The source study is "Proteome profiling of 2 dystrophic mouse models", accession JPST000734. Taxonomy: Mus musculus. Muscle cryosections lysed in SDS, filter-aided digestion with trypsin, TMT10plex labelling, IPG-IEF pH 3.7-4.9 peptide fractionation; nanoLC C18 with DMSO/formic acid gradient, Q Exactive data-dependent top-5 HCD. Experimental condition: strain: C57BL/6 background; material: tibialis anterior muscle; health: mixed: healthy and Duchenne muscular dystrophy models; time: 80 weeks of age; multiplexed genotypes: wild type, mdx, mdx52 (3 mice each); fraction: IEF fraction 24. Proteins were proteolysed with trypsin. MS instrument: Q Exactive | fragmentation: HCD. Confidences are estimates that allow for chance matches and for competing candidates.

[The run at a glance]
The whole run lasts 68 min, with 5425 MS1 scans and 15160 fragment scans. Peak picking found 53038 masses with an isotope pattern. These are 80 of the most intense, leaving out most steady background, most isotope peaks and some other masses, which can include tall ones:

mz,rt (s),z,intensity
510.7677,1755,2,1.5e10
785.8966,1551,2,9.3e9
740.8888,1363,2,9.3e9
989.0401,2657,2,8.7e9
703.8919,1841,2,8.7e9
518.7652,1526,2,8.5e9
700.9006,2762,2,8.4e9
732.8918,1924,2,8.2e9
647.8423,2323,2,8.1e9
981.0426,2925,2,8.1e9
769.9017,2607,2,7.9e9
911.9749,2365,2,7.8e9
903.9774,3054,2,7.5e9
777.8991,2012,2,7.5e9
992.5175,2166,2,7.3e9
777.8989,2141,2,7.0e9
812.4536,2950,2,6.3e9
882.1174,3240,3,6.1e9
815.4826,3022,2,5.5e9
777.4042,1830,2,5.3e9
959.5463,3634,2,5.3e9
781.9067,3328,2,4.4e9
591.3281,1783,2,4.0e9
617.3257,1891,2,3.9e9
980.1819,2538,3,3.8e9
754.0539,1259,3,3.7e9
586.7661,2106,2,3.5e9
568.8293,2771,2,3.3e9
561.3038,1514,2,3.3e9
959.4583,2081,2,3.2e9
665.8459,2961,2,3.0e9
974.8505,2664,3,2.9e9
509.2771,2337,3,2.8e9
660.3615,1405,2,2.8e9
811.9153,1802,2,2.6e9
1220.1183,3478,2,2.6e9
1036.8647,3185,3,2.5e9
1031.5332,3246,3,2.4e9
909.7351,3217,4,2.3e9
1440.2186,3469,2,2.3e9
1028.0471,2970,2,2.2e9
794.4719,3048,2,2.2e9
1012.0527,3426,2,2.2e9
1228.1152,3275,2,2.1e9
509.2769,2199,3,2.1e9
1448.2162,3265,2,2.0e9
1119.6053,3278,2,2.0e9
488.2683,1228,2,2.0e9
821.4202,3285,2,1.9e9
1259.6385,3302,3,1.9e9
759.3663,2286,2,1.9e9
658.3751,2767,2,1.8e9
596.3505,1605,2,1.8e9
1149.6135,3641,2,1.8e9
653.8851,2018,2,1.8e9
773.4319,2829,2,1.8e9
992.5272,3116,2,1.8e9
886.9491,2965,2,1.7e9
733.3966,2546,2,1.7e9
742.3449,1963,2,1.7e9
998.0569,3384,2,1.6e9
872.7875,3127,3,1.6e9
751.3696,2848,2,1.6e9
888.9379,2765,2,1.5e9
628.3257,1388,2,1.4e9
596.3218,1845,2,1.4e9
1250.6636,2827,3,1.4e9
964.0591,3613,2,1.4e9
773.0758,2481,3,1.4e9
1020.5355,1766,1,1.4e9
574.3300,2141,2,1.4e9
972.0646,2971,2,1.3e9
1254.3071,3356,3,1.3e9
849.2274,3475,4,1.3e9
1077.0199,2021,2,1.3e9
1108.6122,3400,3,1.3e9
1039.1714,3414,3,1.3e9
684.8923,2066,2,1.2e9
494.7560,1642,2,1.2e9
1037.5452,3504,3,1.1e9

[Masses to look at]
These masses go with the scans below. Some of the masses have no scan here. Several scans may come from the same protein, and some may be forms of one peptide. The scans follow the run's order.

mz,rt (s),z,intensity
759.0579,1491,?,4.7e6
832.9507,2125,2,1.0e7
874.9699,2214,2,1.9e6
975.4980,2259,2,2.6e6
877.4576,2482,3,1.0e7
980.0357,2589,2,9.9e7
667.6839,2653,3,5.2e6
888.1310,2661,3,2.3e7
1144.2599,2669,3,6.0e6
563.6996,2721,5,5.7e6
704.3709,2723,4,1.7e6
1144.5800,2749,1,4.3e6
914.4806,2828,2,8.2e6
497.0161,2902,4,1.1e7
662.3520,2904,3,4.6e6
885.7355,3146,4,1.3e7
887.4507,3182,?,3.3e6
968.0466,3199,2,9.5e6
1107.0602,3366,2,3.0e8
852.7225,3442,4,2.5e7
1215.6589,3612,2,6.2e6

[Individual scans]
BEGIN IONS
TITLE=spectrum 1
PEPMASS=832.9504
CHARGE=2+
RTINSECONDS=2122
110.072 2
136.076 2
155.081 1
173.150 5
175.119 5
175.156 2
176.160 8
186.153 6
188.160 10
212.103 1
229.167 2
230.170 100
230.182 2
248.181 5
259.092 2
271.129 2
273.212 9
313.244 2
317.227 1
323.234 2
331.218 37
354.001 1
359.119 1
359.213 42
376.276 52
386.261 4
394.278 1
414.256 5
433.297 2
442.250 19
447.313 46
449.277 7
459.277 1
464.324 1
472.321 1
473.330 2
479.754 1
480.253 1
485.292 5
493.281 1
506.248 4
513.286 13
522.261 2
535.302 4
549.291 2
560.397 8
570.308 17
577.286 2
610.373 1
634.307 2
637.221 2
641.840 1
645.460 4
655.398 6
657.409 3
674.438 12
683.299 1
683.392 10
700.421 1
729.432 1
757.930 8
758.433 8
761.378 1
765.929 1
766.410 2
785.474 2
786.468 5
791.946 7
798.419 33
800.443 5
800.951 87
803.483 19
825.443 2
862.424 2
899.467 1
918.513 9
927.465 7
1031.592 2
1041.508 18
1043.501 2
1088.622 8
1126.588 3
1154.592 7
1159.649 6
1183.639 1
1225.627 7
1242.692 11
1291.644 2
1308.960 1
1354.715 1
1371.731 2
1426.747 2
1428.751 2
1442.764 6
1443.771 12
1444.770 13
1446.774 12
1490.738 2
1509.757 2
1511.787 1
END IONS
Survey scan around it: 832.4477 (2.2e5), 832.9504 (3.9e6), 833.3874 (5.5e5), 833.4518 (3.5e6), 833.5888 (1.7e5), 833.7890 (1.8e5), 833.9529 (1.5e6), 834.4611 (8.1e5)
Putative peptide: [TMT6plex]-EM[Oxidation]AGLDENIAK[TMT6plex] (0.99)
Source protein: Myosin-4 (Myh4, Q5SX39) (or a close relative)
Interpreted peaks:
| m/z | ion |
|---|---|
| 230.17 | cleaved tag |
| 800.95 | parent-CH4SO 2+ |
| 376.28 | y1 |
| 447.31 | y2 |
| 359.21 | b1 |
| 331.22 | a1 |
| 798.42 | b6-CH4SO |
| 803.48 | y5 |
| 442.25 | b2-CH4SO |
| 1041.51 | b8-CH4SO |
| 570.31 | b4-CH4SO |
| 513.29 | b3-CH4SO |
| 674.44 | y4 |
| 1242.69 | y10-CH4SO |
| 683.39 | b5-CH4SO |
| 918.51 | y6 |
| 560.40 | y3 |
| 1088.62 | y8 |
| 1154.59 | b9-CH4SO |
| 927.47 | b7-CH4SO |
| 1225.63 | b10-CH4SO |
| 1159.65 | y9 |
| 506.25 | b2 |
| 657.41 | y4-NH3 |
| 785.47 | y5-H2O |
| 1031.59 | y7 |
| 862.42 | b6 |
| 634.31 | b4 |
| 549.29 | a3 |
| 577.29 | b3 |
| 359.12 | internal DEN |

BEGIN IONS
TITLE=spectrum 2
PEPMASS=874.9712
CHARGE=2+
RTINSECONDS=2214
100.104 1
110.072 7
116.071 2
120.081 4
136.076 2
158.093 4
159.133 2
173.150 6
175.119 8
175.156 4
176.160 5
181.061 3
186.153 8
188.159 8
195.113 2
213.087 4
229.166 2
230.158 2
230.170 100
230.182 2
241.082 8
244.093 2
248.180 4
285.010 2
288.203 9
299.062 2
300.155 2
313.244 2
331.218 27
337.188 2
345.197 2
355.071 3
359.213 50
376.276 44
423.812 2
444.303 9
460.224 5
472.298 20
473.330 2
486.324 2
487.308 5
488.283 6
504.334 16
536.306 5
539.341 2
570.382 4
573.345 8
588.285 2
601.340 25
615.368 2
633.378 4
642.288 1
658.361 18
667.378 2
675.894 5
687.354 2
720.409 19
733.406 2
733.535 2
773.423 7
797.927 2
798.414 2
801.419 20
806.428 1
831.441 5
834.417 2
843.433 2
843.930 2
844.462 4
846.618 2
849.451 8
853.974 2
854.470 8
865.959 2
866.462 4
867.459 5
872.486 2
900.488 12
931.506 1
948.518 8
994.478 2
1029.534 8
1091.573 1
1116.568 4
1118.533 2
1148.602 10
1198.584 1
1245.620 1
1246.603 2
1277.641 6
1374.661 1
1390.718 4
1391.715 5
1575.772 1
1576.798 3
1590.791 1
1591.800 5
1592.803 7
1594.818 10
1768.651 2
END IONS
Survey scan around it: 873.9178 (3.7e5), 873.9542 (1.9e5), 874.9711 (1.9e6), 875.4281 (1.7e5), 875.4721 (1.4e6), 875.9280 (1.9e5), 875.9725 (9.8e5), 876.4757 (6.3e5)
Putative peptide: [TMT6plex]-ELESELDAEQK[TMT6plex] (0.99)
Source protein: a variant or close relative of Myosin-4 (Myh4, Q5SX39)
Interpreted peaks:
| m/z | ion |
|---|---|
| 230.17 | cleaved tag |
| 359.21 | b1 |
| 376.28 | y1 |
| 331.22 | a1 |
| 601.34 | b3 |
| 472.30 | b2 |
| 504.33 | y2 |
| 1148.60 | y8 |
| 444.30 | a2 |
| 573.35 | a3 |
| 1277.64 | y9 |
| 487.31 | y2-NH3 |
| 1391.72 | y10 isotope |
| 1390.72 | y10 |
| 866.46 | parent-NH3 2+ |
| 1116.57 | b8 |
| 633.38 | y3 |
| 615.37 | y3-H2O |
| 486.32 | y2-H2O |
| 687.35 | y10-NH3 2+ |
| 300.16 | internal LDA |
| 865.96 | parent-H2O 2+ |

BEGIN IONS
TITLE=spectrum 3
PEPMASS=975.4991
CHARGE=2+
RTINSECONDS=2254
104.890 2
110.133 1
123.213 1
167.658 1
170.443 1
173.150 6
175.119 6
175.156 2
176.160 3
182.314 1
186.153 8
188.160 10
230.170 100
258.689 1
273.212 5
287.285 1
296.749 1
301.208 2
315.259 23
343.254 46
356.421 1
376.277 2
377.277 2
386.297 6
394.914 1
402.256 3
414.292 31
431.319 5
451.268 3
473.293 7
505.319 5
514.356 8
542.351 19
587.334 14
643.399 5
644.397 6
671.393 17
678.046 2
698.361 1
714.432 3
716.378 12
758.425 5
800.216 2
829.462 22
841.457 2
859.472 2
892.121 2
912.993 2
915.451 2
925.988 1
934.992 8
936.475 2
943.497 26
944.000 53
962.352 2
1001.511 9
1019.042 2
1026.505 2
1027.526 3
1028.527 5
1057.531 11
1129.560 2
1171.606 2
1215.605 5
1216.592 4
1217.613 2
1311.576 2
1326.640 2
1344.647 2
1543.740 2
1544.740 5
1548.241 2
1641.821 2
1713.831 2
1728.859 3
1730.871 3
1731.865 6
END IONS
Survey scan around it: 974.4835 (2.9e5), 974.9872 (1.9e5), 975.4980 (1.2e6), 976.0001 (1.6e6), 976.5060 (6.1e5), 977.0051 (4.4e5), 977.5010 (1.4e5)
Putative peptide: [TMT6plex]-LAQESTM[Oxidation]DIEND[Dehydrated]K[TMT6plex] (0.90)
Source protein: Myosin-4 (Myh4, Q5SX39) (or a close relative)
Interpreted peaks:
| m/z | ion |
|---|---|
| 230.17 | cleaved tag |
| 944.00 | parent-CH4SO 2+ isotope |
| 343.25 | b1 |
| 414.29 | b2 |
| 943.50 | parent-CH4SO 2+ |
| 315.26 | a1 |
| 829.46 | y5 |
| 542.35 | b3 |
| 671.39 | b4 |
| 587.33 | y3 |
| 716.38 | y4 |
| 1057.53 | b8-CH4SO |
| 514.36 | a3 |
| 473.29 | y2 |
| 386.30 | a2 |
| 643.40 | a4 |
| 758.43 | b5 |
| 1215.61 | y9-CH4SO |
| 1027.53 | y7-CH4SO |
| 1344.65 | y10-CH4SO |
| 376.28 | y1 |
| 1543.74 | y12-CH4SO |
| 841.46 | b6-H2O |
| 859.47 | b6 |
| 698.36 | y4-H2O |

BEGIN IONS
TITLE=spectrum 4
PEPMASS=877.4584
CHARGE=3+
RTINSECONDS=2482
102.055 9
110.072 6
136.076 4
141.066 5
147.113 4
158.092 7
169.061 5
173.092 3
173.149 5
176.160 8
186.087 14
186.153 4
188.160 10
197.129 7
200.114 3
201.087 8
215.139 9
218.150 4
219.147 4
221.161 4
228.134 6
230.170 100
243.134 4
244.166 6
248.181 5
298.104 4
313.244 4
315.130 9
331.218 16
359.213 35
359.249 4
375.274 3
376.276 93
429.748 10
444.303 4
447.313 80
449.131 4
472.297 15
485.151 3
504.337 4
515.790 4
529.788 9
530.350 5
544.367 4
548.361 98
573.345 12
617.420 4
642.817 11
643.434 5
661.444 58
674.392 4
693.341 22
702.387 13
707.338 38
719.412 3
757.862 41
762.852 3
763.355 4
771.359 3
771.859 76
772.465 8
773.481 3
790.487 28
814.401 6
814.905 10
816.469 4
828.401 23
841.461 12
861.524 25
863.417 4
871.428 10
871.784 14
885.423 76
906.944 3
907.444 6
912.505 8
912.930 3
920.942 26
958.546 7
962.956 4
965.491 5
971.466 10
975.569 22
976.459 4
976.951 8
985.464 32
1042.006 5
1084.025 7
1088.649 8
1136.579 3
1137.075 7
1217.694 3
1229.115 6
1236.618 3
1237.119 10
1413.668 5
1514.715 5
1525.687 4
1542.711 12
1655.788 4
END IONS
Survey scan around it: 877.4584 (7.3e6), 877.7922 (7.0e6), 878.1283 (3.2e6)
Putative peptide: [TMT6plex]-ELTERAED[Dehydrated]EEEINAELTAK[TMT6plex] (0.75) / [TMT6plex]-ELTERAEDE[Dehydrated]EEINAELTAK[TMT6plex] (0.10)
Source protein: Myosin-4 (Myh4, Q5SX39)
Interpreted peaks (best match):
| m/z | ion |
|---|---|
| 230.17 | cleaved tag |
| 548.36 | y3 |
| 376.28 | y1 |
| 447.31 | y2 |
| 771.86 | b11 2+ |
| 885.42 | b13 2+ |
| 661.44 | y4 |
| 707.34 | b10 2+ |
| 359.21 | b1 |
| 985.46 | b15 2+ |
| 790.49 | y5 |
| 920.94 | b14 2+ |
| 861.52 | y6 |
| 828.40 | b12 2+ |
| 975.57 | y7 |
| 331.22 | a1 |
| 472.30 | b2 |
| 186.09 | internal NA |
| 871.78 | parent-NH3 3+ |
| 702.39 | b4 |
| 841.46 | b5-NH3 |
| 1542.71 | b11 |
| 573.35 | b3 |
| 642.82 | b9 2+ |
| 429.75 | b5 2+ |
| 215.14 | internal LT |
| 315.13 | internal NAE |
| 529.79 | b7 2+ |
| 102.06 | imm. E |
| 912.51 | b6-NH3 |
| 1088.65 | y8 |
| 976.95 | b15-NH3 2+ |
| 201.09 | internal AE |
| 958.55 | y7-NH3 |
| 1084.03 | b17-NH3 2+ |
| 1137.08 | y18 2+ isotope |
| 197.13 | internal LT-H2O |
| 158.09 | internal NA-CO |
| 228.13 | internal IN |
| 1413.67 | b10 |
| 643.43 | y4-H2O |
| 530.35 | y3-H2O |
| 1514.72 | a11 |
| 1042.01 | b16 2+ |
| 444.30 | a2 |
| 298.10 | internal AED[Dehydrated] |
| 763.36 | b11-H2O 2+ isotope |
| 243.13 | internal EI |
| 1525.69 | b11-NH3 |
| 1655.79 | b12 |
| 674.39 | a4 |
| 976.46 | b15-H2O 2+ |
| 359.25 | y1-NH3 |
| 485.15 | internal ED[Dehydrated]EE |
| 1136.58 | y18 2+ |
| 173.09 | internal TA |
| 1217.69 | y9 |
| 762.85 | b11-H2O 2+ |

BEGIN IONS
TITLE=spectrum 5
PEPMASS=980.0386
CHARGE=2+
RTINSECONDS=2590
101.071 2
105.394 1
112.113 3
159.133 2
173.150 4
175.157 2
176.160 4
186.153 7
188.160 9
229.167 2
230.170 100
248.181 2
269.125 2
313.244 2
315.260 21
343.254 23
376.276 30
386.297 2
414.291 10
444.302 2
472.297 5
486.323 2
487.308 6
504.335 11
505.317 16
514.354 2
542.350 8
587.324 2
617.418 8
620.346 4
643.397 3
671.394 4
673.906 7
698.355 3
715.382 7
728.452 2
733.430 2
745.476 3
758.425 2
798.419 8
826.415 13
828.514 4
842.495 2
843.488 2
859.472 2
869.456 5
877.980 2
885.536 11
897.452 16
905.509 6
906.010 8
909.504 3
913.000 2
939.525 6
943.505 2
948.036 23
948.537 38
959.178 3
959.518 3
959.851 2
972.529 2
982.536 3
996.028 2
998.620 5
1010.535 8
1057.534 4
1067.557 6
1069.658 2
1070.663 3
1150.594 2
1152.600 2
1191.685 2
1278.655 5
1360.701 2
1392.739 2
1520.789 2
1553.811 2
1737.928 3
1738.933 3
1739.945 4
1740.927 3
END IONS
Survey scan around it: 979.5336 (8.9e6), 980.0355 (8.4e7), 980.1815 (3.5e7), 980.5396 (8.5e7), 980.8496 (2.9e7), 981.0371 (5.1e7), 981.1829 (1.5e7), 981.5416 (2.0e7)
Putative peptide: [TMT6plex]-IEDE[Dehydrated]QALGM[Oxidation]QLQK[TMT6plex] (0.75) / [TMT6plex]-IED[Dehydrated]EQALGM[Oxidation]QLQK[TMT6plex] (0.15)
Source protein: Myosin-4 (Myh4, Q5SX39) (or a close relative)
Interpreted peaks (best match):
| m/z | ion |
|---|---|
| 230.17 | cleaved tag |
| 948.54 | parent-CH4SO 2+ isotope |
| 376.28 | y1 |
| 343.25 | b1 |
| 948.04 | parent-CH4SO 2+ |
| 315.26 | a1 |
| 897.45 | b6 |
| 826.42 | b5 |
| 885.54 | y6-CH4SO |
| 504.34 | y2 |
| 617.42 | y3 |
| 1010.54 | b7 |
| 798.42 | a5 |
| 1067.56 | b8 |
| 487.31 | y2-NH3 |
| 472.30 | b2 |
| 998.62 | y7-CH4SO |
| 869.46 | a6 |
| 1278.66 | b10-CH4SO |
| 828.51 | y5-CH4SO |
| 745.48 | y4 |
| 982.54 | a7 |
| 1070.66 | y8-CH4SO isotope |
| 698.36 | b4 |
| 486.32 | y2-H2O |
| 1150.59 | b9-CH4SO |
| 1069.66 | y8-CH4SO |
| 444.30 | a2 |
| 728.45 | y4-NH3 |
| 587.32 | b3 |
| 101.07 | imm. Q |

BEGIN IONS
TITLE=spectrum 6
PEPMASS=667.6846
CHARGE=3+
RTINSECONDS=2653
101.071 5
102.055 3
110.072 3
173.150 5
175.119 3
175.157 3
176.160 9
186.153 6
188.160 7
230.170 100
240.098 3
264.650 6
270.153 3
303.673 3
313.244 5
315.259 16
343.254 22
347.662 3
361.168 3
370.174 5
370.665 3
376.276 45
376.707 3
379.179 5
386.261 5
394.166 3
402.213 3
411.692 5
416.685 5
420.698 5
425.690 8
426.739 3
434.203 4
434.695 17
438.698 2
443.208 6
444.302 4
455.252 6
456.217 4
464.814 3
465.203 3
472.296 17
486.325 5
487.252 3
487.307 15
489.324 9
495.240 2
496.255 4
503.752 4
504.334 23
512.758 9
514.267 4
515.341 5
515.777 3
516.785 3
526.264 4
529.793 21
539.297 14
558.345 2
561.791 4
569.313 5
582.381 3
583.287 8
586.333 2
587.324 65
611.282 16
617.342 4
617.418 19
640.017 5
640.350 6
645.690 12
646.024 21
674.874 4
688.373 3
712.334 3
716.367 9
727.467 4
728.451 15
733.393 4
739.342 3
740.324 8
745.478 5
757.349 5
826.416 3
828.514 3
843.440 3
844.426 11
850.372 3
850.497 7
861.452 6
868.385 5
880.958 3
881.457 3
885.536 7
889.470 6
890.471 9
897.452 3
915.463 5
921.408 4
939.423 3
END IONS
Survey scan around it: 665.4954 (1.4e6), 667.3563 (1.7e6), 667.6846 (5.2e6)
Putative peptide: [TMT6plex]-IEDEQALGM[Oxidation]QLQK[TMT6plex] and an aluminium ion in place of three protons (+23.958 Da), position not fixed by the fragments (0.90)
Source protein: Myosin-4 (Myh4, Q5SX39) (or a close relative)
Interpreted peaks:
| m/z | ion |
|---|---|
| 230.17 | cleaved tag |
| 587.32 | b3 |
| 376.28 | y1 |
| 504.33 | y2 |
| 343.25 | b1 |
| 617.42 | y3 |
| 472.30 | b2 |
| 315.26 | a1 |
| 728.45 | y4-NH3 |
| 487.31 | y2-NH3 |
| 740.32 | b4 |
| 885.54 | y6-CH4SO |
| 101.07 | imm. Q |
| 486.33 | y2-H2O |
| 569.31 | b3-H2O |
| 868.39 | b5 |
| 745.48 | y4 |
| 444.30 | a2 |
| 921.41 | b6-H2O |
| 727.47 | y4-H2O |
| 850.37 | b5-H2O |
| 939.42 | b6 |
| 712.33 | a4 |
| 828.51 | y5-CH4SO |
| 102.06 | imm. E |

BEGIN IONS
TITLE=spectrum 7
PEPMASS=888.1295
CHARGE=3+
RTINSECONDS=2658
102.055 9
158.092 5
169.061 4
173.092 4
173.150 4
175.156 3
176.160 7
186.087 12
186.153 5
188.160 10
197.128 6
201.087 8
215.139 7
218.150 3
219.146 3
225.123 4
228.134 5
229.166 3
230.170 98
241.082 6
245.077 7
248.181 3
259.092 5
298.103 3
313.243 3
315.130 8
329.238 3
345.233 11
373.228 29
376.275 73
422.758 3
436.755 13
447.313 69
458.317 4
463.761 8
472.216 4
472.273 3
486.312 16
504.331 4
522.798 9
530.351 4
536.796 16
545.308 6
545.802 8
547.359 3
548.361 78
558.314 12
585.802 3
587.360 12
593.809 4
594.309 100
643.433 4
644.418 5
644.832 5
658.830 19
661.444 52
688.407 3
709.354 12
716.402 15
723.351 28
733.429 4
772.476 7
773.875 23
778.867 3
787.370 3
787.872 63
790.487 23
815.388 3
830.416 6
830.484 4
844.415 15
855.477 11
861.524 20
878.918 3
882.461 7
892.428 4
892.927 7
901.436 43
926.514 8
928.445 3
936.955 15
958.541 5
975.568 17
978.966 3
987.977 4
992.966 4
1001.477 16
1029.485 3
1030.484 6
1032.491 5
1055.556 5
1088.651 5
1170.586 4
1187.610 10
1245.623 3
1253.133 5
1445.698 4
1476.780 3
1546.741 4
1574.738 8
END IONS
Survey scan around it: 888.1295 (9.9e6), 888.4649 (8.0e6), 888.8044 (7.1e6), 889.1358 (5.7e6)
Putative peptide: [TMT6plex]-E[Methyl]LTERAEDEEEINAELTAK[TMT6plex] (0.90)
Source protein: Myosin-4 (Myh4, Q5SX39)
Interpreted peaks:
| m/z | ion |
|---|---|
| 594.31 | b8 2+ |
| 230.17 | cleaved tag |
| 548.36 | y3 |
| 376.28 | y1 |
| 447.31 | y2 |
| 787.87 | b11 2+ |
| 661.44 | y4 |
| 901.44 | b13 2+ |
| 373.23 | b1 |
| 723.35 | b10 2+ |
| 790.49 | y5 |
| 861.52 | y6 |
| 658.83 | b9 2+ |
| 975.57 | y7 |
| 486.31 | b2 |
| 536.80 | b7 2+ |
| 1001.48 | b15 2+ |
| 936.96 | b14 2+ |
| 844.42 | b12 2+ |
| 716.40 | b4 |
| 436.76 | b5 2+ |
| 186.09 | internal NA |
| 587.36 | b3 |
| 345.23 | a1 |
| 855.48 | b5-NH3 |
| 1187.61 | b8 |
| 102.06 | imm. E |
| 926.51 | b6-NH3 |
| 1574.74 | b11 |
| 201.09 | internal AE |
| 315.13 | internal NAE |
| 463.76 | b6-NH3 2+ |
| 772.48 | y5-H2O |
| 892.93 | b13-NH3 2+ |
| 245.08 | internal ED |
| 215.14 | internal LT |
| 882.46 | parent-NH3 3+ |
| 241.08 | internal EE-H2O |
| 197.13 | internal LT-H2O |
| 259.09 | internal EE |
| 1055.56 | b7-NH3 |
| 158.09 | internal NA-CO |
| 1088.65 | y8 |
| 958.54 | y7-NH3 |
| 228.13 | internal IN |
| 644.42 | y4-NH3 |
| 992.97 | b15-NH3 2+ |
| 1170.59 | b8-NH3 |
| 1445.70 | b10 |
| 173.09 | internal TA |
| 458.32 | a2 |
| 472.22 | internal RAED |
| 1546.74 | a11 |
| 643.43 | y4-H2O |
| 530.35 | y3-H2O |
| 892.43 | b13-H2O 2+ |
| 688.41 | a4 |
| 778.87 | b11-H2O 2+ |
| 472.27 | b6 2+ |
| 928.45 | b14-NH3 2+ |

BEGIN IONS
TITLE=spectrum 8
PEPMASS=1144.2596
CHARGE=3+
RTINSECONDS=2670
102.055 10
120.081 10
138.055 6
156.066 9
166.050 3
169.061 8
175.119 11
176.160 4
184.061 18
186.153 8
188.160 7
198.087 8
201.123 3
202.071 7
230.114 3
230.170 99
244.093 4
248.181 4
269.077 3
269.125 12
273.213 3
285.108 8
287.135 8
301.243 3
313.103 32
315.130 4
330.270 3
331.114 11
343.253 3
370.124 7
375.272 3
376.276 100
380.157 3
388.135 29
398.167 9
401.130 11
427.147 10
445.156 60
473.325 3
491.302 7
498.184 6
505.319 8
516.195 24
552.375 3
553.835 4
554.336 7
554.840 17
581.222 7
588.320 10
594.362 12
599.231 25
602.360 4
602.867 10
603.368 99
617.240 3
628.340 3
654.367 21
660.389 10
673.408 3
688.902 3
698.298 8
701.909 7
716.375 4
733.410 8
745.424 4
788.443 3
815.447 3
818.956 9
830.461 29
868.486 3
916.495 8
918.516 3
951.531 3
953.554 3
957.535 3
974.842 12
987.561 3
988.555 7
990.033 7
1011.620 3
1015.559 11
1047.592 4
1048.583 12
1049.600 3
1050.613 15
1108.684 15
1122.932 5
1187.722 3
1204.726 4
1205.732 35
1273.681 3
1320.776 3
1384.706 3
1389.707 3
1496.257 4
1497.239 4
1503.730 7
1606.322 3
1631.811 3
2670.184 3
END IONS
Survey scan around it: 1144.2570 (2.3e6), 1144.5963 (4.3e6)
Putative peptide: [TMT6plex]-TEGGATVTVK[Succinyl]DDQVFSM[Oxidation]NPPK[TMT6plex]YDK[TMT6plex] (0.40)
Source protein: Myosin-4 (Myh4, Q5SX39), if the peptide is right
Interpreted peaks:
| m/z | ion |
|---|---|
| 376.28 | y1 |
| 230.17 | cleaved tag |
| 603.37 | y6 2+ |
| 1205.73 | y6 |
| 830.46 | internal PPK[TMT6plex]YD |
| 654.37 | y3 |
| 554.84 | y5 2+ |
| 1108.68 | y5 |
| 594.36 | y6-H2O 2+ |
| 660.39 | y7 2+ |
| 102.06 | imm. E |
| 120.08 | imm. F |
| 733.41 | internal PK[TMT6plex]YD |
| 287.14 | internal GGAT |
| 1503.73 | b12 |
| 491.30 | y2 |
| 1122.93 | parent-CH4SO 3+ |
| 244.09 | internal EGG |
| 315.13 | internal EGGA |
| 1273.68 | b10 |
| 628.34 | b10-H2O 2+ |
| 1631.81 | b13 |
| 1187.72 | y6-H2O |
| 230.11 | internal GAT |
| 1384.71 | y19-H2O 2+ |
| 1011.62 | y4 |

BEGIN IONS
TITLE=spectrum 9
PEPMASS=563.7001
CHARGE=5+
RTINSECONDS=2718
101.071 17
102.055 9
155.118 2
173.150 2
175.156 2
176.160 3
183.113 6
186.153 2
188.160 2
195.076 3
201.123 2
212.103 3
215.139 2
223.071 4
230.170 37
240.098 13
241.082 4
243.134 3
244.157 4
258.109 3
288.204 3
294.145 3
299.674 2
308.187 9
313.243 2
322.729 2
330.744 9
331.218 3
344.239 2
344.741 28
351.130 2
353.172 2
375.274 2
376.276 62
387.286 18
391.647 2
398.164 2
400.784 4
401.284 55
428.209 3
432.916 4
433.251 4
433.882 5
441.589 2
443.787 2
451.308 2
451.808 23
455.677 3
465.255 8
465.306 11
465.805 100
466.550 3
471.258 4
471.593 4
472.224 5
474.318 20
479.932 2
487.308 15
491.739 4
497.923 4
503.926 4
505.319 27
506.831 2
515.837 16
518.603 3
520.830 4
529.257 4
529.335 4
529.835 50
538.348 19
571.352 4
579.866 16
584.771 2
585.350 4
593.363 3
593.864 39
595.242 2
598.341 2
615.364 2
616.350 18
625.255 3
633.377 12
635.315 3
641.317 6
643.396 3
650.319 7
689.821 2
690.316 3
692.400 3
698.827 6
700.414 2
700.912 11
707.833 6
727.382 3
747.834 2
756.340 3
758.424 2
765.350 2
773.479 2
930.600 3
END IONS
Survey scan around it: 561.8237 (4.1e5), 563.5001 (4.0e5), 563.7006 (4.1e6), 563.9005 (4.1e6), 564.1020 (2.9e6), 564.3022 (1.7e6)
Putative peptide: [TMT6plex]-TK[TMT6plex]LEQQVDDLEGSLEQEK[TMT6plex] with a calcium ion in place of two protons (+37.947 Da); the site is not settled (0.90)
Source protein: Myosin-4 (Myh4, Q5SX39) (or a close relative)
Interpreted peaks:
| m/z | ion |
|---|---|
| 465.81 | b4 2+ |
| 376.28 | y1 |
| 401.28 | b3 2+ |
| 529.84 | b5 2+ |
| 593.86 | b6 2+ |
| 230.17 | cleaved tag |
| 344.74 | b2 2+ |
| 505.32 | y2 |
| 616.35 | y3-NH3 |
| 101.07 | imm. Q |
| 487.31 | y2-H2O |
| 240.10 | internal EQ-H2O |
| 633.38 | y3 |
| 700.91 | b8 2+ |
| 308.19 | y3-H2O 2+ |
| 102.06 | imm. E |
| 650.32 | y9 2+ |
| 698.83 | y10-H2O 2+ |
| 641.32 | y9-H2O 2+ |
| 707.83 | y10 2+ |
| 183.11 | internal SL-H2O |
| 491.74 | y6-H2O 2+ |
| 585.35 | b6-NH3 2+ |
| 529.26 | y7 2+ |
| 244.16 | y2-H2O 2+ |
| 520.83 | b5-H2O 2+ |
| 692.40 | b8-NH3 2+ |
| 258.11 | internal EQ |
| 643.40 | b7 2+ |
| 243.13 | internal LE |
| 756.34 | y11-H2O 2+ |
| 930.60 | b4 |
| 331.22 | b1 |
| 584.77 | y8-H2O 2+ |
| 765.35 | y11 2+ |
| 215.14 | internal LE-CO |
| 758.42 | b9 2+ |
| 201.12 | internal SL |
| 615.36 | y3-H2O |

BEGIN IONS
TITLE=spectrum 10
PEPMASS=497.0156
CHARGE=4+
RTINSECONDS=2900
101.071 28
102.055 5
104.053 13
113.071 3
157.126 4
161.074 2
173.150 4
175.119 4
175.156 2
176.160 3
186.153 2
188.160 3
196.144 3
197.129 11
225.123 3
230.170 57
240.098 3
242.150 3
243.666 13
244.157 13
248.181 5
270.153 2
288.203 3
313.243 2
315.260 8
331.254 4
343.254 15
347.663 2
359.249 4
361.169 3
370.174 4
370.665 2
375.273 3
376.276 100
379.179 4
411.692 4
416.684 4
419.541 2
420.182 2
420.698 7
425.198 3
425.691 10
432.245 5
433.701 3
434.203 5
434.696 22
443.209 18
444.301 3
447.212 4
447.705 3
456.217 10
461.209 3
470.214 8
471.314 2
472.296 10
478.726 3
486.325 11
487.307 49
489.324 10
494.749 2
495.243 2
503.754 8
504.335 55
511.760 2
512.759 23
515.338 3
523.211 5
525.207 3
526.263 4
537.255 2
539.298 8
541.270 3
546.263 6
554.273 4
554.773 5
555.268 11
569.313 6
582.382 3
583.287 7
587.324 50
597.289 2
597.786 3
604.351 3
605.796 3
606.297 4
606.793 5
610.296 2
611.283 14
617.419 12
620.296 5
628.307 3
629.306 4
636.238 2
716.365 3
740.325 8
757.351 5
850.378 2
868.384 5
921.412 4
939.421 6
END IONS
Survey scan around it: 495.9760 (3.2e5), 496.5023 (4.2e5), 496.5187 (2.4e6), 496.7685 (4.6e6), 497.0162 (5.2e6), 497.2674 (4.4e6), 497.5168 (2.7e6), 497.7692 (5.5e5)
Against scan 6, this peptide measures about 16.00 Da lighter. Recurring here: that scan's b2, b3, b4, b5, b6, y1, y2 and y3.
Putative peptide: [TMT6plex]-IEDEQALGMQLQK[TMT6plex] with an aluminium ion in place of three protons (+23.958 Da) (unlocalised) (0.90)
Source protein: Myosin-4 (Myh4, Q5SX39) (or a close relative)
Interpreted peaks:
| m/z | ion |
|---|---|
| 376.28 | y1 |
| 230.17 | cleaved tag |
| 504.34 | y2 |
| 587.32 | b3 |
| 487.31 | y2-NH3 |
| 101.07 | imm. Q |
| 343.25 | b1 |
| 104.05 | imm. M |
| 244.16 | y2-NH3 2+ |
| 617.42 | y3 |
| 486.33 | y2-H2O |
| 472.30 | b2 |
| 315.26 | a1 |
| 740.33 | b4 |
| 939.42 | b6 |
| 569.31 | b3-H2O |
| 868.38 | b5 |
| 102.06 | imm. E |
| 921.41 | b6-H2O |
| 359.25 | y1-NH3 |
| 242.15 | internal QL |
| 444.30 | a2 |
| 850.38 | b5-H2O |

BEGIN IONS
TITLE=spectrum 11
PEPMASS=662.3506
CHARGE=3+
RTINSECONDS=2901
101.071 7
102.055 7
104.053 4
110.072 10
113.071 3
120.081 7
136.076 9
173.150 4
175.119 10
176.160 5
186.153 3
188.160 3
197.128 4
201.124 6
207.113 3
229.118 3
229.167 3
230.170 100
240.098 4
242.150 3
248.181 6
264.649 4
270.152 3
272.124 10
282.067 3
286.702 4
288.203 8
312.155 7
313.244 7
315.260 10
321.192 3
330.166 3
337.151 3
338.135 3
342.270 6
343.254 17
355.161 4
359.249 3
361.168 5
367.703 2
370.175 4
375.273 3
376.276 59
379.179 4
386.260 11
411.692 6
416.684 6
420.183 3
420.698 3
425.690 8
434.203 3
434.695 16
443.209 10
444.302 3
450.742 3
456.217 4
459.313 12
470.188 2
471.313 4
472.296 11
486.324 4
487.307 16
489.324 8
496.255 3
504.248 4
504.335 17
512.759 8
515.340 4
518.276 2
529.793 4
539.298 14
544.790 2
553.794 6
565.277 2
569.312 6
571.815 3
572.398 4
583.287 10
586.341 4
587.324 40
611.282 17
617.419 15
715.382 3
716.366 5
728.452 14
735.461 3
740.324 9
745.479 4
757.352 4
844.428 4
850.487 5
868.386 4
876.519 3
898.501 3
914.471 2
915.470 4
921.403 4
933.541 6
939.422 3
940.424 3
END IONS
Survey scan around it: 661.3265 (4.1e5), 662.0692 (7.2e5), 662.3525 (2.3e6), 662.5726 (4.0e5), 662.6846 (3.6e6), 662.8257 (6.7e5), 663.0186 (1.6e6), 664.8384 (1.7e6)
Same neutral mass as scan 10, at another charge and at about the same time. A modification may sit on another residue here, which would move the fragments between the two sites. Recurring here: that scan's b1, b2, b4, b5, b6, y1, y2 and y3.
Putative peptide: [TMT6plex]-IEDEQALGMQLQK[TMT6plex], carrying an aluminium ion in place of three protons (+23.958 Da) at an undetermined site (0.90)
Source protein: Myosin-4 (Myh4, Q5SX39) (or a close relative)
Interpreted peaks:
| m/z | ion |
|---|---|
| 230.17 | cleaved tag |
| 376.28 | y1 |
| 504.34 | y2 |
| 343.25 | b1 |
| 611.28 | b3 |
| 487.31 | y2-NH3 |
| 617.42 | y3 |
| 728.45 | y4-NH3 |
| 472.30 | b2 |
| 315.26 | a1 |
| 583.29 | a3 |
| 740.32 | b4 |
| 101.07 | imm. Q |
| 102.06 | imm. E |
| 933.54 | y6 |
| 868.39 | b5 |
| 104.05 | imm. M |
| 921.40 | b6-H2O |
| 745.48 | y4 |
| 486.32 | y2-H2O |
| 444.30 | a2 |
| 359.25 | y1-NH3 |
| 940.42 | b6 isotope |
| 876.52 | y5 |
| 242.15 | internal ALG |
| 939.42 | b6 |

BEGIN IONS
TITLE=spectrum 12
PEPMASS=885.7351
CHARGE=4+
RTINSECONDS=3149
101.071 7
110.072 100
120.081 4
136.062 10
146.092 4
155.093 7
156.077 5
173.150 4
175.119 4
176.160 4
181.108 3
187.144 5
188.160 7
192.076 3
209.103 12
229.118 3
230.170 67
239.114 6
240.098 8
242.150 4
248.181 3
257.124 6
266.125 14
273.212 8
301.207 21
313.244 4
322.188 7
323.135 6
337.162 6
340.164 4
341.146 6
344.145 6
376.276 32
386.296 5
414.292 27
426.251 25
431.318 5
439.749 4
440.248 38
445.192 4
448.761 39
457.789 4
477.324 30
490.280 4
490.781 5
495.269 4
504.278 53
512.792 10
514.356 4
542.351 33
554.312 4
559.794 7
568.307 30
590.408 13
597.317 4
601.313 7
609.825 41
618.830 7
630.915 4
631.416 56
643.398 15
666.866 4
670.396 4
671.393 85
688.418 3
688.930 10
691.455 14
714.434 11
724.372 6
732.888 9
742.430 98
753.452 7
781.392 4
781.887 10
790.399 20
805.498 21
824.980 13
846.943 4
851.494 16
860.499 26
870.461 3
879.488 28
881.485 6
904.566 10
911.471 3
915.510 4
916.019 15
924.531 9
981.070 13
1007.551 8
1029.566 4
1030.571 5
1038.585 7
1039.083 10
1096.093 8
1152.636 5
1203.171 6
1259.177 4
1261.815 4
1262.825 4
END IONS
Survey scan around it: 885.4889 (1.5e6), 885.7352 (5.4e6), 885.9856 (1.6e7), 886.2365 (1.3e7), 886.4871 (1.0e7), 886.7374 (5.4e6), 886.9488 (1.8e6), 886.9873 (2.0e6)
Putative peptide: [TMT6plex]-ALQEAHQQTLDDLQAE[Methyl]EDK[TMT6plex]VNTLTK[TMT6plex] (0.75) / [TMT6plex]-ALQEAHQQTLDDLQAEE[Methyl]DK[TMT6plex]VNTLTK[TMT6plex] (0.10)
Source protein: Myosin-4 (Myh4, Q5SX39) (or a close relative)
Interpreted peaks (best match):
| m/z | ion |
|---|---|
| 110.07 | imm. H |
| 742.43 | b5 |
| 671.39 | b4 |
| 230.17 | cleaved tag |
| 631.42 | y7 2+ |
| 504.28 | b7 2+ |
| 609.83 | b9-H2O 2+ |
| 440.25 | b6 2+ |
| 542.35 | b3 |
| 376.28 | y1 |
| 477.32 | y2 |
| 568.31 | b8 2+ |
| 879.49 | b6 |
| 414.29 | b2 |
| 860.50 | y11 2+ |
| 301.21 | b1 |
| 805.50 | y5 |
| 790.40 | b12 2+ |
| 851.49 | y11-H2O 2+ |
| 643.40 | a4 |
| 916.02 | y12-NH3 2+ |
| 266.13 | internal HQ |
| 691.46 | y4 |
| 590.41 | y3 |
| 981.07 | y13 2+ |
| 824.98 | y10 2+ |
| 209.10 | internal AH |
| 714.43 | a5 |
| 1039.08 | y14 2+ isotope |
| 781.89 | b12-NH3 2+ |
| 688.93 | y8 2+ |
| 904.57 | y6 |
| 732.89 | b11 2+ |
| 924.53 | y12 2+ |
| 273.21 | a1 |
| 1007.55 | b7 |
| 1096.09 | y15 2+ |
| 618.83 | b9 2+ |
| 101.07 | imm. Q |
| 559.79 | b8-NH3 2+ |
| 753.45 | y9 2+ |
| 1038.59 | y14 2+ |
| 337.16 | internal AHQ |
| 1203.17 | y17 2+ |
| 344.15 | internal LDD |
| 881.49 | parent-NH3 4+ |
| 257.12 | internal QQ |
| 724.37 | b11-NH3 2+ |
| 386.30 | a2 |
| 1152.64 | y16 2+ |
| 846.94 | b13 2+ |
| 514.36 | a3 |
| 495.27 | b7-H2O 2+ |
| 781.39 | b12-H2O 2+ |
| 1262.83 | y7 isotope |
| 1261.82 | y7 |
| 445.19 | internal TLDD |
| 242.15 | internal LQ |
| 181.11 | internal AH-CO |
| 229.12 | internal LD |

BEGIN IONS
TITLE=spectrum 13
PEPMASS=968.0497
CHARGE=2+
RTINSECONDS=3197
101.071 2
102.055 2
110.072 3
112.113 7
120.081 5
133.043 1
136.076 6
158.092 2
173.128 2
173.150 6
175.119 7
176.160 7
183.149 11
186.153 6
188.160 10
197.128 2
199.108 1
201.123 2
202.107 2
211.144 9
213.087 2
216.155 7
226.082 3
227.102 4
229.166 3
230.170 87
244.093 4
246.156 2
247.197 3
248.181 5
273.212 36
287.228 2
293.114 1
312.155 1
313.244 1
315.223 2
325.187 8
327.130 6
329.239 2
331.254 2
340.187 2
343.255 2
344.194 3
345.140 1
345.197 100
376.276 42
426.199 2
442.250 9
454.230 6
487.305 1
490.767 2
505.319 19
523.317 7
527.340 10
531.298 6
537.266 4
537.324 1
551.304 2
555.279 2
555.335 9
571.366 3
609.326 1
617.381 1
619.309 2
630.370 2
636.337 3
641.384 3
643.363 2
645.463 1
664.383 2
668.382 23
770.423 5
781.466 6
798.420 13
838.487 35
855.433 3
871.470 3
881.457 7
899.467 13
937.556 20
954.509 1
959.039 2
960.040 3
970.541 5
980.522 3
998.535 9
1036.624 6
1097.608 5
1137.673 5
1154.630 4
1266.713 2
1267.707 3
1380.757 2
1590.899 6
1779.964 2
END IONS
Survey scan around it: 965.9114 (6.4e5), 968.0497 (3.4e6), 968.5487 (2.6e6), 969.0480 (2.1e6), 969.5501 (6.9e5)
Putative peptide: [TMT6plex]-DPLNETVVGLYQ[Deamidated]K[TMT6plex] (0.99)
Source protein: Myosin-4 (Myh4, Q5SX39) (or a close relative)
Interpreted peaks:
| m/z | ion |
|---|---|
| 345.20 | b1 |
| 230.17 | cleaved tag |
| 376.28 | y1 |
| 838.49 | y5 |
| 668.38 | y3 |
| 937.56 | y6 |
| 505.32 | y2 |
| 899.47 | b6 |
| 798.42 | b5 |
| 183.15 | internal PL-CO |
| 527.34 | a3 |
| 442.25 | b2 |
| 211.14 | internal PL |
| 998.54 | b7 |
| 555.34 | b3 |
| 325.19 | internal PLN |
| 881.46 | b6-H2O |
| 327.13 | internal NET-H2O |
| 781.47 | y4 |
| 1036.62 | y7 |
| 136.08 | imm. Y |
| 454.23 | internal PLNE |
| 1590.90 | y12 |
| 770.42 | a5 |
| 1137.67 | y8 |
| 1097.61 | b8 |
| 970.54 | a7 |
| 1154.63 | b9 |
| 244.09 | internal NE |
| 980.52 | b7-H2O |
| 1267.71 | b10 |
| 871.47 | a6 |
| 226.08 | internal NE-H2O |
| 1380.76 | y10 |
| 201.12 | internal TV |
| 1266.71 | y9 |
| 959.04 | parent-H2O 2+ |
| 555.28 | internal PLNET |
| 102.06 | imm. E |
| 173.13 | internal TV-CO |
| 345.14 | internal NET |
| 537.32 | b3-H2O |
| 293.11 | internal YQ[Deamidated] |
| 487.31 | y2-H2O |

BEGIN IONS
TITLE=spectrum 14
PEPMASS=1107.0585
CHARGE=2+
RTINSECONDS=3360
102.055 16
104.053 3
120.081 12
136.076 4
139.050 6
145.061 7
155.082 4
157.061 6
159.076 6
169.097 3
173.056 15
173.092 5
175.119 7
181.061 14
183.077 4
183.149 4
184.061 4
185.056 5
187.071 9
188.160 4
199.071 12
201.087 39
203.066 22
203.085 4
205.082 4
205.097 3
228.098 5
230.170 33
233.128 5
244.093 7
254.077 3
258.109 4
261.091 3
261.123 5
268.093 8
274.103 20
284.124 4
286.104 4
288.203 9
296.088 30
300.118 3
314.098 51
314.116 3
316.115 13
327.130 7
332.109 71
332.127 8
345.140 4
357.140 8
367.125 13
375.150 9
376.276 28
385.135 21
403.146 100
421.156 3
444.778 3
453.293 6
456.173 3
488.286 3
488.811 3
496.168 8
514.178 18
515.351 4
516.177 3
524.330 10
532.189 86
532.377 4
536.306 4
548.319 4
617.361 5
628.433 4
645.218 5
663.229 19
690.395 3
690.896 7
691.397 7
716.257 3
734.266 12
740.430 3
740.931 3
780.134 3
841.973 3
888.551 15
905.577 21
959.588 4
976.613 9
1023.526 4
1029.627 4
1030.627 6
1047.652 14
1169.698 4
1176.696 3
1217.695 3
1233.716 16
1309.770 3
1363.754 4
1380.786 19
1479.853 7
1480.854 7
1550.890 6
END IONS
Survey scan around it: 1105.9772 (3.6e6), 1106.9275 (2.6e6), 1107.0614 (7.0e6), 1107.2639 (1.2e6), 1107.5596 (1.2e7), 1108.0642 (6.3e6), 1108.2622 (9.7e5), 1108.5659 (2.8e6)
Putative peptide: [Acetyl]-SSDAEMAVFGEAAPYLRK[TMT6plex] (0.99)
Source protein: Myosin-4 (Myh4, Q5SX39) (or a close relative)
Interpreted peaks:
| m/z | ion |
|---|---|
| 403.15 | b4 |
| 532.19 | b5 |
| 332.11 | b3 |
| 314.10 | b3-H2O |
| 201.09 | internal AE |
| 230.17 | cleaved tag |
| 376.28 | y1 |
| 203.07 | internal SD |
| 385.14 | b4-H2O |
| 905.58 | y5 |
| 274.10 | internal SDA |
| 1380.79 | y10 |
| 663.23 | b6 |
| 514.18 | b5-H2O |
| 102.06 | a1 |
| 1233.72 | y9 |
| 888.55 | y5-NH3 |
| 1047.65 | y7 |
| 316.12 | internal DAE |
| 734.27 | b7 |
| 199.07 | b2-H2O |
| 120.08 | imm. F |
| 187.07 | internal DA |
| 375.15 | a4 |
| 976.61 | y6 |
| 332.13 | internal AEM |
| 1480.85 | y11 isotope |
| 691.40 | y10 2+ isotope |
| 690.90 | y10 2+ |
| 1479.85 | y11 |
| 1550.89 | y12 |
| 159.08 | internal DA-CO |
| 1030.63 | y7-NH3 |
| 645.22 | b6-H2O |
| 185.06 | internal SD-H2O |
| 261.12 | internal PY |
| 617.36 | y9 2+ |
| 173.09 | internal AE-CO |
| 233.13 | internal PY-CO |
| 183.08 | internal AE-H2O |
| 532.38 | y2 |
| 203.09 | internal MA |
| 136.08 | imm. Y |
| 628.43 | y3-NH3 |
| 959.59 | y6-NH3 |
| 258.11 | internal GEA |
| 1363.75 | y10-NH3 |
| 515.35 | y2-NH3 |
| 740.93 | y11 2+ isotope |
| 314.12 | internal AEM-H2O |
| 740.43 | y11 2+ |
| 1176.70 | y8 |
| 261.09 | internal EM |
| 169.10 | internal AP |
| 716.26 | b7-H2O |
| 205.10 | internal FG |
| 104.05 | imm. M |

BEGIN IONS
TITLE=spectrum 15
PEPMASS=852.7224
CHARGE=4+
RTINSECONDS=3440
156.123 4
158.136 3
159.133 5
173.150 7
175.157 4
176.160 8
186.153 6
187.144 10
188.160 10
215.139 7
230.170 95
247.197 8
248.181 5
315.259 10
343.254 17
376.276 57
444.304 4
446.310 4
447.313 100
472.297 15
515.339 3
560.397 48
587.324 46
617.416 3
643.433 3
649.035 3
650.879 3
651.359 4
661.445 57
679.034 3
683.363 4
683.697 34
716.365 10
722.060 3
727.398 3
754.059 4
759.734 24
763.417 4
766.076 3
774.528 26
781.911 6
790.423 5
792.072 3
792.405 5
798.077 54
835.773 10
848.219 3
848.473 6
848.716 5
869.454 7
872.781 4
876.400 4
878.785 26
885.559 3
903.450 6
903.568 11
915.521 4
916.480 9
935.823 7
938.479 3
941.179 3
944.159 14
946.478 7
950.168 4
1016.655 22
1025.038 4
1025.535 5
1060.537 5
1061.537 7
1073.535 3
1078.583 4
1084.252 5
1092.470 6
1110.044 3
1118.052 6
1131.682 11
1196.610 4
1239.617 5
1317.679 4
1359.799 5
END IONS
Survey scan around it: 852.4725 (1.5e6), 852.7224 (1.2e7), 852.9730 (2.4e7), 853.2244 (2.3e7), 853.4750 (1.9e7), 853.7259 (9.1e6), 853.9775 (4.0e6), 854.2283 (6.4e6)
Putative peptide: unknown

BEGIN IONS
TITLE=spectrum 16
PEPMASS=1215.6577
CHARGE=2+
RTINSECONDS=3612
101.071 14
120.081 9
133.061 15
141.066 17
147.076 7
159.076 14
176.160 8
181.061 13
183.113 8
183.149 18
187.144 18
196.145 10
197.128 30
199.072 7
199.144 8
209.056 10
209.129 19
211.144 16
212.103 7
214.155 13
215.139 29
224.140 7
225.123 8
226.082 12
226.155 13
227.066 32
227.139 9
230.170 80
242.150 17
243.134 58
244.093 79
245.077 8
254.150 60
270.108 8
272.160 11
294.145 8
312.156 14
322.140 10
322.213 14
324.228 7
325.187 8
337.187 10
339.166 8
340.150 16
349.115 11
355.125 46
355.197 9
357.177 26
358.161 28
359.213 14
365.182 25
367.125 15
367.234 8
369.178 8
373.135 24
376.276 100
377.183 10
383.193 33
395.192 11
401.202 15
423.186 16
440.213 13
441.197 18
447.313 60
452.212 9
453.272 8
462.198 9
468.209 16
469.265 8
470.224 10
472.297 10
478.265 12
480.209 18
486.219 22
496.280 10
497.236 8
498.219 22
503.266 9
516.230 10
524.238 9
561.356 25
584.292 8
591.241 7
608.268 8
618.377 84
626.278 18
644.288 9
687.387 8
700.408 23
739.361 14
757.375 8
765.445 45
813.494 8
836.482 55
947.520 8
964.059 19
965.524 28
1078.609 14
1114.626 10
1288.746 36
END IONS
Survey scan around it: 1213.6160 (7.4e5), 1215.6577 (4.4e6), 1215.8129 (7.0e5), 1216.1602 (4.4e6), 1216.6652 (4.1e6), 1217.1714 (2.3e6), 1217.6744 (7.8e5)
Putative peptide: GTLEDQIISANPLLEAFGNAK[TMT6plex] (0.99)
Source protein: Myosin-4 (Myh4, Q5SX39) (or a close relative)
Interpreted peaks:
| m/z | ion |
|---|---|
| 376.28 | y1 |
| 618.38 | y4 |
| 230.17 | cleaved tag |
| 447.31 | y2 |
| 254.15 | b3-H2O |
| 836.48 | y6 |
| 355.13 | internal EDQ-H2O |
| 765.45 | y5 |
| 1288.75 | y10 |
| 383.19 | b4-H2O |
| 358.16 | internal LED |
| 965.52 | y7 |
| 357.18 | internal DQI |
| 561.36 | y3 |
| 373.14 | internal EDQ |
| 486.22 | internal LEDQ |
| 498.22 | b5-H2O |
| 626.28 | b6-H2O |
| 141.07 | b2-H2O |
| 340.15 | internal LED-H2O |
| 401.20 | b4 |
| 1078.61 | y8 |
| 101.07 | imm. Q |
| 159.08 | b2 |
| 739.36 | b7-H2O |
| 272.16 | b3 |
| 516.23 | b5 |
| 120.08 | imm. F |
| 644.29 | b6 |
| 947.52 | y7-H2O |
| 757.38 | b7 |
| 325.19 | internal NPL |
| 453.27 | internal PLLE |
| 324.23 | internal PLL |

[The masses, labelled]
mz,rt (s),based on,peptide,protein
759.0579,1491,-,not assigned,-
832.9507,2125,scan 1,[TMT6plex]-EM[Oxidation]AGLDENIAK[TMT6plex],Myh4 (or a close relative)
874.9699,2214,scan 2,[TMT6plex]-ELESELDAEQK[TMT6plex],a variant or close relative of Myh4
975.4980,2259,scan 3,[TMT6plex]-LAQESTM[Oxidation]DIEND[Dehydrated]K[TMT6plex],Myh4 (or a close relative)
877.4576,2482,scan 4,[TMT6plex]-ELTERAED[Dehydrated]EEEINAELTAK[TMT6plex] (site uncertain),Myh4
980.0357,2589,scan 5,[TMT6plex]-IEDE[Dehydrated]QALGM[Oxidation]QLQK[TMT6plex] (site uncertain),Myh4 (or a close relative)
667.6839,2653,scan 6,"[TMT6plex]-IEDEQALGM[Oxidation]QLQK[TMT6plex] plus an aluminium ion in place of three protons (+23.958 Da), site not determined",Myh4 (or a close relative)
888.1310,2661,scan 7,[TMT6plex]-E[Methyl]LTERAEDEEEINAELTAK[TMT6plex],Myh4
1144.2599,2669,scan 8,[TMT6plex]-TEGGATVTVK[Succinyl]DDQVFSM[Oxidation]NPPK[TMT6plex]YDK[TMT6plex] (only a guess),"Myh4, if the peptide is right"
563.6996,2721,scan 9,"[TMT6plex]-TK[TMT6plex]LEQQVDDLEGSLEQEK[TMT6plex] plus a calcium ion in place of two protons (+37.947 Da), site not determined",Myh4 (or a close relative)
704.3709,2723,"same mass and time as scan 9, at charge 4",[TMT6plex]-TK[TMT6plex]LEQQVDDLEGSLEQEK[TMT6plex] with a calcium ion in place of two protons (+37.947 Da) (unlocalised),Myh4 (or a close relative)
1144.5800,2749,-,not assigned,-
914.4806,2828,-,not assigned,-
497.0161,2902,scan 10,[TMT6plex]-IEDEQALGMQLQK[TMT6plex] with an aluminium ion in place of three protons (+23.958 Da) (unlocalised),Myh4 (or a close relative)
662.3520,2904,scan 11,"[TMT6plex]-IEDEQALGMQLQK[TMT6plex] plus an aluminium ion in place of three protons (+23.958 Da), site not determined",Myh4 (or a close relative)
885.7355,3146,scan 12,[TMT6plex]-ALQEAHQQTLDDLQAE[Methyl]EDK[TMT6plex]VNTLTK[TMT6plex] (site uncertain),Myh4 (or a close relative)
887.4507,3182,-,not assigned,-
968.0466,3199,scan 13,[TMT6plex]-DPLNETVVGLYQ[Deamidated]K[TMT6plex],Myh4 (or a close relative)
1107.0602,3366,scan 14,[Acetyl]-SSDAEMAVFGEAAPYLRK[TMT6plex],Myh4 (or a close relative)
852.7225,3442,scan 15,not assigned,-
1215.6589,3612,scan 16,GTLEDQIISANPLLEAFGNAK[TMT6plex],Myh4 (or a close relative)

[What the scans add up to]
- Scans 1, 2, 3, 4, 5, 6, 7, 9, 10, 11, 12, 13, 14 and 16: 10 peptides of Myosin-4 (Myh4, Q5SX39) or of its close relatives. Scan 8 may belong here too.